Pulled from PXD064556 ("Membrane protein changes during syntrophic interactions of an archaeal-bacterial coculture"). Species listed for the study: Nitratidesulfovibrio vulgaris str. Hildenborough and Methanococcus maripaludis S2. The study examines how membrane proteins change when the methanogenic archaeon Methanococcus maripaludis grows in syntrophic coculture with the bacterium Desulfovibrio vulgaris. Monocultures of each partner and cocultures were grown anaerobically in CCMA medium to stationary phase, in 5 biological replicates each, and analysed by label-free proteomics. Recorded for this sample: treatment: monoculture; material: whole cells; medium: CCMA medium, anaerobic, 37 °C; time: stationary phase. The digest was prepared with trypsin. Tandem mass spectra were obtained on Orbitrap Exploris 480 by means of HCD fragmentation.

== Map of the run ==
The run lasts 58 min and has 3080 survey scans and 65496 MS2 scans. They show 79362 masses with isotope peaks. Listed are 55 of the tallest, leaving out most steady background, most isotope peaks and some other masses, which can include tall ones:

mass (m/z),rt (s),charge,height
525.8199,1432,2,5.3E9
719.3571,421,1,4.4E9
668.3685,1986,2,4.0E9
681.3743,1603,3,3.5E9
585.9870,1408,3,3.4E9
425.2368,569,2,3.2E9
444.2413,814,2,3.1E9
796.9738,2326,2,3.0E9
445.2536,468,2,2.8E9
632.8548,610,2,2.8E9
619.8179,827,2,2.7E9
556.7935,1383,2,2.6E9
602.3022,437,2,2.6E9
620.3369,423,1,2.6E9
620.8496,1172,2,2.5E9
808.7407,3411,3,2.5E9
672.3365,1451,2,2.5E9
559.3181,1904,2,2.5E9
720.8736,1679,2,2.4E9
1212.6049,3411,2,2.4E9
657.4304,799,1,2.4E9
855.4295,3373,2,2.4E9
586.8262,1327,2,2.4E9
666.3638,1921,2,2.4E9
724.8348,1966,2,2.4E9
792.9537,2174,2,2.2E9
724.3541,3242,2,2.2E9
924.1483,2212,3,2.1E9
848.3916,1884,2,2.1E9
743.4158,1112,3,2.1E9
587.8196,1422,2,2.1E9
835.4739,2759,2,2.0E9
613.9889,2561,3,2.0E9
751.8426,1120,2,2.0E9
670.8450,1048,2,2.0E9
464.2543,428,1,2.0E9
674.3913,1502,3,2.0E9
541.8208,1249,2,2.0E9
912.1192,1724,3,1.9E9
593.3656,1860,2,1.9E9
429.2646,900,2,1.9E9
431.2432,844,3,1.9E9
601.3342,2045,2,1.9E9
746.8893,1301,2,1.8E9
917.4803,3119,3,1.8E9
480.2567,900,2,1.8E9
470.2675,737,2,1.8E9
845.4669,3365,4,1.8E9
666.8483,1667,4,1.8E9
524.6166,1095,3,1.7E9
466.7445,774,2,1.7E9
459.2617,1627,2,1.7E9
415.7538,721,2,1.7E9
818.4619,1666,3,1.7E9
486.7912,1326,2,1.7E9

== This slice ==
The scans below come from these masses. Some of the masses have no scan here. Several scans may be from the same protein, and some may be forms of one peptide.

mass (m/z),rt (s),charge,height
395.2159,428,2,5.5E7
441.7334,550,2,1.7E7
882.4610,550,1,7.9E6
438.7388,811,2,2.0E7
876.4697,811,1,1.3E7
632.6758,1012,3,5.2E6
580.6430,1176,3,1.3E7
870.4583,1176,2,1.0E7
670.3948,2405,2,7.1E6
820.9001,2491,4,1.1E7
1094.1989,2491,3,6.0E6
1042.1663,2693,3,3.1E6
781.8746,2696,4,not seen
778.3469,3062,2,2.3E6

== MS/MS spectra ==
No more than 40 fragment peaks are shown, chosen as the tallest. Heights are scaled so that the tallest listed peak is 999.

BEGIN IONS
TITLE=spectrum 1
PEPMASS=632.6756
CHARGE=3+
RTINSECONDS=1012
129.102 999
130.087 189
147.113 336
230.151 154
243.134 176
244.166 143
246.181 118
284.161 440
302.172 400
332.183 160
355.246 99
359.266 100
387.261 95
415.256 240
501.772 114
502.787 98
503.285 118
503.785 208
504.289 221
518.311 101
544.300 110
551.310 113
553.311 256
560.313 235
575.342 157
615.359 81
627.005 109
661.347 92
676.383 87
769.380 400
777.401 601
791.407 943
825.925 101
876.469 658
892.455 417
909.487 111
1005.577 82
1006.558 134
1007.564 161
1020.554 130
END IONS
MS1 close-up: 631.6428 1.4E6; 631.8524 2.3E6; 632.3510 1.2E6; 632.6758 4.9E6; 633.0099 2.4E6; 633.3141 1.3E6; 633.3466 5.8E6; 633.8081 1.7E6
What each peak is: 147.113 -> y1, 246.181 -> y2, 359.266 -> y3, 575.342 -> y5, 777.401 -> y7, 876.469 -> y8, 502.787 -> y9²⁺, 553.311 -> y10²⁺, 355.246 -> b3, 518.311 -> b4, 676.383 -> b6, 791.407 -> b7, 892.455 -> b8, 1020.554 -> b9, 560.313 -> b10²⁺, 661.347 -> b12²⁺, 769.380 -> b14²⁺, 825.925 -> b15²⁺, 129.102 -> y1-H2O, 130.087 -> y1-NH3, 544.300 -> y10-H2O²⁺, 501.772 -> b9-H2O²⁺, 551.310 -> b10-H2O²⁺, 627.005 -> p-NH3³⁺, 230.151 -> internal TK, 503.285 -> y9²⁺ M+1
Match: RVVYTGDTKVSDTDLVK [99%]
From: Rhodopsin-like GPCR superfamily:Beta-lactamase-like (MMP0431, Q6M041)

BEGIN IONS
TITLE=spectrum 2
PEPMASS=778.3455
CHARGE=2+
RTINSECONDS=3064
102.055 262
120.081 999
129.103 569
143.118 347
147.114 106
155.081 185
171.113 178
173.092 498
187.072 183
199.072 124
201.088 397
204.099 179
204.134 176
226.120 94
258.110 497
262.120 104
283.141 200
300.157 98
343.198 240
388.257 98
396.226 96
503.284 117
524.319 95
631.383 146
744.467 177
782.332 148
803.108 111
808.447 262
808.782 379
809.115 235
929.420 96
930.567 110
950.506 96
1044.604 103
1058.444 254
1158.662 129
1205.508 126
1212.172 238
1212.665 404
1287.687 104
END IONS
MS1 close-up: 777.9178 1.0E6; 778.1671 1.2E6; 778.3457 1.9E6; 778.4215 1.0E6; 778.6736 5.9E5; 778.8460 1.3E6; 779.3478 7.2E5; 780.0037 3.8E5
What each peak is: 204.099 -> y2, 782.332 -> b6, 929.420 -> b7, 1058.444 -> b8, 1205.508 -> b9, 187.072 -> y2-NH3, 102.055 -> imm. E, 120.081 -> imm. F
Match: DFKDFEFEFFNA [85%]
From: Rhodopsin-like GPCR superfamily:Beta-lactamase-like (MMP0431, Q6M041)

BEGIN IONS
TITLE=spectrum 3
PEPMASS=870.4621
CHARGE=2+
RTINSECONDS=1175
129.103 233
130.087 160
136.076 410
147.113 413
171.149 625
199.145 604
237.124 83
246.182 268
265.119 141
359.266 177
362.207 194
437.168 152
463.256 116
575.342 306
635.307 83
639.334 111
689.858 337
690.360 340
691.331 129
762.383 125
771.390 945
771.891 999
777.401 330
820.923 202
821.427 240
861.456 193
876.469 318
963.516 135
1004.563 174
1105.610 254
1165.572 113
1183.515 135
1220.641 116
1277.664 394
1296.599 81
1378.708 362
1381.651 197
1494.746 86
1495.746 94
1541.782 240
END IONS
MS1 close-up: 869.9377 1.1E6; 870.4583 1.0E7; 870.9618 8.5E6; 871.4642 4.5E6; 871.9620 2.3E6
Compared with scan 1, this peptide measures about 156.10 Da lighter. Shared peaks include scan 1's y1, y2, y3, y5, y7 and y8. Shifted by that mass, divided by the ion's charge: scan 1's b3 to 199.145 (b2 here), b4 to 362.207 (b3 here), b7 to 635.307 (b6 here), b14²⁺ to 691.331 (b13²⁺ here).
What each peak is: 147.113 -> y1, 246.182 -> y2, 359.266 -> y3, 575.342 -> y5, 777.401 -> y7, 876.469 -> y8, 1004.563 -> y9, 1105.610 -> y10, 1220.641 -> y11, 1277.664 -> y12, 639.334 -> y12²⁺, 1378.708 -> y13, 689.858 -> y13²⁺, 1541.782 -> y14, 771.390 -> y14²⁺, 820.923 -> y15²⁺, 199.145 -> b2, 362.207 -> b3, 463.256 -> b4, 635.307 -> b6, 963.516 -> b9, 1165.572 -> b11, 1381.651 -> b13, 691.331 -> b13²⁺, 1494.746 -> b14, 129.103 -> y1-H2O, 130.087 -> y1-NH3, 762.383 -> y14-H2O²⁺, 171.149 -> a2, 861.456 -> p-H2O²⁺, 237.124 -> internal YT-CO, 265.119 -> internal YT, 437.168 -> internal YTGD, 136.076 -> imm. Y, 690.360 -> y13²⁺ M+1, 771.891 -> y14²⁺ M+1, 821.427 -> y15²⁺ M+1, 1495.746 -> b14 M+1
Match: VVYTGDTKVSDTDLVK [99%]
From: Rhodopsin-like GPCR superfamily:Beta-lactamase-like (MMP0431, Q6M041)

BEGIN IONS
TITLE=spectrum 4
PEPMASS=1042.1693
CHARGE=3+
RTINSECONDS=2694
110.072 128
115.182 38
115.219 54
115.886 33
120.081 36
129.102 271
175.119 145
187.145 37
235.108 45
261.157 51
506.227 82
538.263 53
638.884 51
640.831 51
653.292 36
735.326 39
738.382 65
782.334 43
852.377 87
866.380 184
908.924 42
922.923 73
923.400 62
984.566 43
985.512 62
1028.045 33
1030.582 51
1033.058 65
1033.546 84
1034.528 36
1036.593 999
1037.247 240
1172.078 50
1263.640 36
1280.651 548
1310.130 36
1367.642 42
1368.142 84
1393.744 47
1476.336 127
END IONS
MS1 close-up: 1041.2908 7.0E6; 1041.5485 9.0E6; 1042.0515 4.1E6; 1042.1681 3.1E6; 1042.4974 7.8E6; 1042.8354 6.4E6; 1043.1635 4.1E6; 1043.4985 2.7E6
What each peak is: 261.157 -> y3, 538.263 -> y5, 738.382 -> y7, 1280.651 -> y13, 640.831 -> y13²⁺, 1393.744 -> y14, 1172.078 -> y22²⁺, 1310.130 -> y24²⁺, 1367.642 -> y25²⁺, 506.227 -> b4, 653.292 -> b5, 782.334 -> b6, 866.380 -> b14²⁺, 922.923 -> b15²⁺, 129.102 -> y1-H2O, 1263.640 -> y13-NH3, 235.108 -> a2, 110.072 -> imm. H, 120.081 -> imm. F, 1368.142 -> y25²⁺ M+1
Match: DFKDFEFEFFNAGHIPGSSTISLNYGGK [90%]
From: Rhodopsin-like GPCR superfamily:Beta-lactamase-like (MMP0431, Q6M041)

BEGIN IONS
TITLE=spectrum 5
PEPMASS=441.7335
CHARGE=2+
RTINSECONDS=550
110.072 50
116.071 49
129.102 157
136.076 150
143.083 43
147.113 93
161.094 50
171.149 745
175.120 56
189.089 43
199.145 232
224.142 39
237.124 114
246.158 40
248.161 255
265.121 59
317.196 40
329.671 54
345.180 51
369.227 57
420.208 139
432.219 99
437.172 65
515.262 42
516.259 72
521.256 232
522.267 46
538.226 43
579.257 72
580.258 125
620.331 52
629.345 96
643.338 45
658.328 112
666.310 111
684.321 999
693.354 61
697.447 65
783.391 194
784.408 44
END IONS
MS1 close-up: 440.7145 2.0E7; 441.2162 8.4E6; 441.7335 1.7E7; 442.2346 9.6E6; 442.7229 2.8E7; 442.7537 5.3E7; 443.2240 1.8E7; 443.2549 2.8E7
Compared with scan 3, this peptide measures about 857.46 Da lighter. Shared peaks include scan 3's b2 and y1. Shifted by that mass: scan 3's y12 to 420.208 (y4 here), y13 to 521.256 (y5 here), y14 to 684.321 (y6 here).
What each peak is: 147.113 -> y1, 248.161 -> y2, 420.208 -> y4, 521.256 -> y5, 684.321 -> y6, 783.391 -> y7, 199.145 -> b2, 129.102 -> y1-H2O, 345.180 -> y3-H2O, 666.310 -> y6-H2O, 171.149 -> a2, 136.076 -> imm. Y
Match: VVYTGDTK [99%]
From: Rhodopsin-like GPCR superfamily:Beta-lactamase-like (MMP0431, Q6M041)

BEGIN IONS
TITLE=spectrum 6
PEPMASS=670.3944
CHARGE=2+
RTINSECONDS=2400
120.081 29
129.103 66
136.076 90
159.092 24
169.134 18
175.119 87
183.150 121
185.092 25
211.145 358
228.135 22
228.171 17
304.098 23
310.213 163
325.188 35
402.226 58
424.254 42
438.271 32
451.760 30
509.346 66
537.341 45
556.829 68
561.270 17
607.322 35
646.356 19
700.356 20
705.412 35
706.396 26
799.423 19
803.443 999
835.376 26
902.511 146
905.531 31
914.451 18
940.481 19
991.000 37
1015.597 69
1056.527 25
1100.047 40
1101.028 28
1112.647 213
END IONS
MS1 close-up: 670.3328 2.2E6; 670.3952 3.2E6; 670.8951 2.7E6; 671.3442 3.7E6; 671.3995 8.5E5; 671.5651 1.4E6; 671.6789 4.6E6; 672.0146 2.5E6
What each peak is: 175.119 -> y1, 607.322 -> y5, 706.396 -> y6, 803.443 -> y7, 402.226 -> y7²⁺, 902.511 -> y8, 451.760 -> y8²⁺, 1015.597 -> y9, 1112.647 -> y10, 556.829 -> y10²⁺, 228.135 -> b3, 325.188 -> b4, 438.271 -> b5, 537.341 -> b6, 509.346 -> a6, 183.150 -> internal IP-CO, 211.145 -> internal IP, 310.213 -> internal PLV, 120.081 -> imm. F
Match: GGIPLVPVFAVDR [99%]
From: Rhodopsin-like GPCR superfamily:Beta-lactamase-like (MMP0431, Q6M041)

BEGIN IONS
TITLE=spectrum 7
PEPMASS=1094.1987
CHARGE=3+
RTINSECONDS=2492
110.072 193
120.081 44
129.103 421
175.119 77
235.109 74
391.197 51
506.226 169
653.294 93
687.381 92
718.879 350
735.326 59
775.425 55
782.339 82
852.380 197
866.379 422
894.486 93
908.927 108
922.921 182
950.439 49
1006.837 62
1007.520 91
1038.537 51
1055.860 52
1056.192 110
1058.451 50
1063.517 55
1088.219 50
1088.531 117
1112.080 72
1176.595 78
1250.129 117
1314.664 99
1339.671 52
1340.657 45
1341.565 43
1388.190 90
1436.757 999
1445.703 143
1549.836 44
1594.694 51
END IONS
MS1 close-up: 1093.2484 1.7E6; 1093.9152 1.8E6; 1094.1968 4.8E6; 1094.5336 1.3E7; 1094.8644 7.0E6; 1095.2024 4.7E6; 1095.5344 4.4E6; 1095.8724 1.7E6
Against scan 4, this peptide measures about 156.09 Da heavier. The peaks in common include that scan's b4, b5, b6, b14²⁺ and b15²⁺. Shifted by that mass, divided by the ion's charge: that scan's y7 to 894.486 (y8 here), y13 to 1436.757 (y14 here), y13²⁺ to 718.879 (y14²⁺ here), y14 to 1549.836 (y15 here), y22²⁺ to 1250.129 (y23²⁺ here).
What each peak is: 175.119 -> y1, 894.486 -> y8, 1436.757 -> y14, 718.879 -> y14²⁺, 1549.836 -> y15, 775.425 -> y15²⁺, 1038.537 -> y20²⁺, 1112.080 -> y21²⁺, 1176.595 -> y22²⁺, 1250.129 -> y23²⁺, 1314.664 -> y24²⁺, 1388.190 -> y25²⁺, 1445.703 -> y26²⁺, 1006.837 -> y27³⁺, 1055.860 -> y28³⁺, 391.197 -> b3, 506.226 -> b4, 653.294 -> b5, 782.339 -> b6, 1058.451 -> b8, 1594.694 -> b13, 866.379 -> b14²⁺, 922.921 -> b15²⁺, 235.109 -> a2, 1088.531 -> p-NH3³⁺, 110.072 -> imm. H, 120.081 -> imm. F, 1056.192 -> y28³⁺ M+1
Match: DFKDFEFEFFNAGHIPGSSTISLNYGGKR [90%]
From: Rhodopsin-like GPCR superfamily:Beta-lactamase-like (MMP0431, Q6M041)

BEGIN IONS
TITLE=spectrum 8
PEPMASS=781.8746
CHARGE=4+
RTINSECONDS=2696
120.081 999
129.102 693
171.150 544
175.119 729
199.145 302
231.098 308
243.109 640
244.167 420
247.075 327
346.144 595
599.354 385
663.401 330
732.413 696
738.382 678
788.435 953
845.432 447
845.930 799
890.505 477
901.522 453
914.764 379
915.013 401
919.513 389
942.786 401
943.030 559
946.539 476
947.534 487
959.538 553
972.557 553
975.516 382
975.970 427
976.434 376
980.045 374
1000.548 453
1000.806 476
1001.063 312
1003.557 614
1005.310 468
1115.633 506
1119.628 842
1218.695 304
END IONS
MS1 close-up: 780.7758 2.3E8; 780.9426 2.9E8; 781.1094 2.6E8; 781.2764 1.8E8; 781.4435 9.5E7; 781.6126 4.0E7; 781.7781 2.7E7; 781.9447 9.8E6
What each peak is: 738.382 -> y7, 129.102 -> y1-H2O, 120.081 -> imm. F
Match: DFKDFEFEFFNAGHIPGSSTISLNYGGK [60%]
From: Rhodopsin-like GPCR superfamily:Beta-lactamase-like (MMP0431, Q6M041), if the peptide is right
Probable co-eluting peptide: MDVVFALGGSVLMPK, 2+, precursor 782.42. Ions: 244.167 -> y2, 247.075 -> b2, 346.144 -> b3, 788.435 -> y8, 901.522 -> y9, 972.557 -> y10, 1119.628 -> y11, 1218.695 -> y12

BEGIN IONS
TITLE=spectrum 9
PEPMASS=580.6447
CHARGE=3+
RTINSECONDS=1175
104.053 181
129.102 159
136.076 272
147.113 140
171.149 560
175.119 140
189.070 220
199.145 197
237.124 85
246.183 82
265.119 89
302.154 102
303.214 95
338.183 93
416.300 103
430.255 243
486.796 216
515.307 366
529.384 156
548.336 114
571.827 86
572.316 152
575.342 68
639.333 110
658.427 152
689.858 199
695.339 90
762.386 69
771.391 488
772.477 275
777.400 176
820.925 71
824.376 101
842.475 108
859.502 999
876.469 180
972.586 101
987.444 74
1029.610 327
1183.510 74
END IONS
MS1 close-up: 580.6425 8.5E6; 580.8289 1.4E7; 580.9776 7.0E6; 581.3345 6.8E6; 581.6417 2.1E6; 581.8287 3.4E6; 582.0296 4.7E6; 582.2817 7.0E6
Same neutral mass as scan 3, at another charge and at about the same time. Recurring here: that scan's y2, y5, y7, y8, y12²⁺, y13²⁺, y14²⁺ and y15²⁺.
What each peak is: 147.113 -> y1, 246.183 -> y2, 575.342 -> y5, 777.400 -> y7, 876.469 -> y8, 639.333 -> y12²⁺, 689.858 -> y13²⁺, 771.391 -> y14²⁺, 820.925 -> y15²⁺, 199.145 -> b2, 129.102 -> y1-H2O, 762.386 -> y14-H2O²⁺, 171.149 -> a2, 136.076 -> imm. Y
Match: VVYTGDTKVSDTDLVK [99%]
From: Rhodopsin-like GPCR superfamily:Beta-lactamase-like (MMP0431, Q6M041)
Probable co-eluting peptide: MGISNELIKR, 2+, precursor 580.83. Ions: 175.119 -> y1, 189.070 -> b2, 302.154 -> b3, 303.214 -> y2, 416.300 -> y3, 529.384 -> y4, 658.427 -> y5, 859.502 -> y7, 972.586 -> y8, 1029.610 -> y9

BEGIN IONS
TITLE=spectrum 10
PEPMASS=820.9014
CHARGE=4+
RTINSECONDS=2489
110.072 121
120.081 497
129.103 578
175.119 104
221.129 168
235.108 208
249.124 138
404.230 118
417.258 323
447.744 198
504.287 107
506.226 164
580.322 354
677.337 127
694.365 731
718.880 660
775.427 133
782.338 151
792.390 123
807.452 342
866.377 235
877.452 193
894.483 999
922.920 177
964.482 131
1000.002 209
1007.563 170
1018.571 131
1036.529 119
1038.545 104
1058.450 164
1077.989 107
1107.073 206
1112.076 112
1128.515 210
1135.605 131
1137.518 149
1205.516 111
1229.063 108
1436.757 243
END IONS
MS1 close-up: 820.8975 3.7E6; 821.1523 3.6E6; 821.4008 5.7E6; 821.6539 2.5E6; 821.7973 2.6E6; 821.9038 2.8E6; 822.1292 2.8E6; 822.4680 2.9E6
Same neutral mass as scan 7, at another charge and at about the same time. Recurring here: scan 7's b15²⁺, y1, y8, y14, y14²⁺, y15²⁺, y20²⁺ and y21²⁺.
What each peak is: 175.119 -> y1, 417.258 -> y4, 580.322 -> y5, 694.365 -> y6, 807.452 -> y7, 404.230 -> y7²⁺, 894.483 -> y8, 447.744 -> y8²⁺, 1007.563 -> y9, 504.287 -> y9²⁺, 1436.757 -> y14, 718.880 -> y14²⁺, 775.427 -> y15²⁺, 1038.545 -> y20²⁺, 1112.076 -> y21²⁺, 506.226 -> b4, 782.338 -> b6, 1058.450 -> b8, 1205.516 -> b9, 866.377 -> b14²⁺, 922.920 -> b15²⁺, 1137.518 -> b20²⁺, 677.337 -> y6-NH3, 877.452 -> y8-NH3, 1077.989 -> b19-H2O²⁺, 1128.515 -> b20-H2O²⁺, 1229.063 -> b22-NH3²⁺, 235.108 -> a2, 110.072 -> imm. H, 120.081 -> imm. F
Match: DFKDFEFEFFNAGHIPGSSTISLNYGGKR [90%]
From: Rhodopsin-like GPCR superfamily:Beta-lactamase-like (MMP0431, Q6M041)

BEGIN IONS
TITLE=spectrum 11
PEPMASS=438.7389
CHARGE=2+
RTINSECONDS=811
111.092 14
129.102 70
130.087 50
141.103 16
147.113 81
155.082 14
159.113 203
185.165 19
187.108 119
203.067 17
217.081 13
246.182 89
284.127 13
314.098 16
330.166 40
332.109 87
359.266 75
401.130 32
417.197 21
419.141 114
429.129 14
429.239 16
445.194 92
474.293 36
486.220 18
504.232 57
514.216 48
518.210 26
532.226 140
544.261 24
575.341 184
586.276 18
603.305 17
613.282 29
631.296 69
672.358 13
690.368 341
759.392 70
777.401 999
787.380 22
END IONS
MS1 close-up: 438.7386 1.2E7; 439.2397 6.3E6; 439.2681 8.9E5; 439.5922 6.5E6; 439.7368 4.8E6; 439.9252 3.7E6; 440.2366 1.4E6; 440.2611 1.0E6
Compared with scan 3, this peptide measures about 863.45 Da lighter. Shared peaks include that scan's y1, y2, y3, y5 and y7. Shifted by that mass: that scan's b13 to 518.210 (b5 here), b14 to 631.296 (b6 here).
What each peak is: 147.113 -> y1, 246.182 -> y2, 359.266 -> y3, 474.293 -> y4, 575.341 -> y5, 690.368 -> y6, 777.401 -> y7, 187.108 -> b2, 518.210 -> b5, 631.296 -> b6, 129.102 -> y1-H2O, 130.087 -> y1-NH3, 672.358 -> y6-H2O, 759.392 -> y7-H2O, 284.127 -> b3-H2O, 613.282 -> b6-H2O, 159.113 -> a2, 203.067 -> internal SD, 217.081 -> internal DT, 314.098 -> internal DTD-H2O, 330.166 -> internal TDL, 332.109 -> internal DTD, 419.141 -> internal SDTD, 429.239 -> internal TDLV, 445.194 -> internal DTDL
Match: VSDTDLVK [99%]
From: Rhodopsin-like GPCR superfamily:Beta-lactamase-like (MMP0431, Q6M041)

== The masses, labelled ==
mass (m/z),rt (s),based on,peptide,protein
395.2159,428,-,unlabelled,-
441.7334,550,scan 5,VVYTGDTK,Rhodopsin-like GPCR superfamily:Beta-lactamase-like (Q6M041)
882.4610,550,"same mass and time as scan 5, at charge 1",VVYTGDTK,Rhodopsin-like GPCR superfamily:Beta-lactamase-like (Q6M041)
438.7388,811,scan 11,VSDTDLVK,Rhodopsin-like GPCR superfamily:Beta-lactamase-like (Q6M041)
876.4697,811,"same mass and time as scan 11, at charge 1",VSDTDLVK,Rhodopsin-like GPCR superfamily:Beta-lactamase-like (Q6M041)
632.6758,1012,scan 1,RVVYTGDTKVSDTDLVK,Rhodopsin-like GPCR superfamily:Beta-lactamase-like (Q6M041)
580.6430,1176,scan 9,VVYTGDTKVSDTDLVK,Rhodopsin-like GPCR superfamily:Beta-lactamase-like (Q6M041)
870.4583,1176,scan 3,VVYTGDTKVSDTDLVK,Rhodopsin-like GPCR superfamily:Beta-lactamase-like (Q6M041)
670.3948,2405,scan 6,GGIPLVPVFAVDR,Rhodopsin-like GPCR superfamily:Beta-lactamase-like (Q6M041)
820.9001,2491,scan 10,DFKDFEFEFFNAGHIPGSSTISLNYGGKR,Rhodopsin-like GPCR superfamily:Beta-lactamase-like (Q6M041)
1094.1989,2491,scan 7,DFKDFEFEFFNAGHIPGSSTISLNYGGKR,Rhodopsin-like GPCR superfamily:Beta-lactamase-like (Q6M041)
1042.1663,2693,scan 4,DFKDFEFEFFNAGHIPGSSTISLNYGGK,Rhodopsin-like GPCR superfamily:Beta-lactamase-like (Q6M041)
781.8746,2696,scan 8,DFKDFEFEFFNAGHIPGSSTISLNYGGK (uncertain),"Rhodopsin-like GPCR superfamily:Beta-lactamase-like (Q6M041), if the peptide is right"
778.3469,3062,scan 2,DFKDFEFEFFNA,Rhodopsin-like GPCR superfamily:Beta-lactamase-like (Q6M041)

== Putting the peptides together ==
- Scans 1, 2, 3, 4, 5, 6, 7, 9, 10 and 11: 8 peptides of Rhodopsin-like GPCR superfamily:Beta-lactamase-like (MMP0431, Q6M041). These scans cover residues 129-173 and 219-231 of its 433 residues. Scan 8 may belong here too.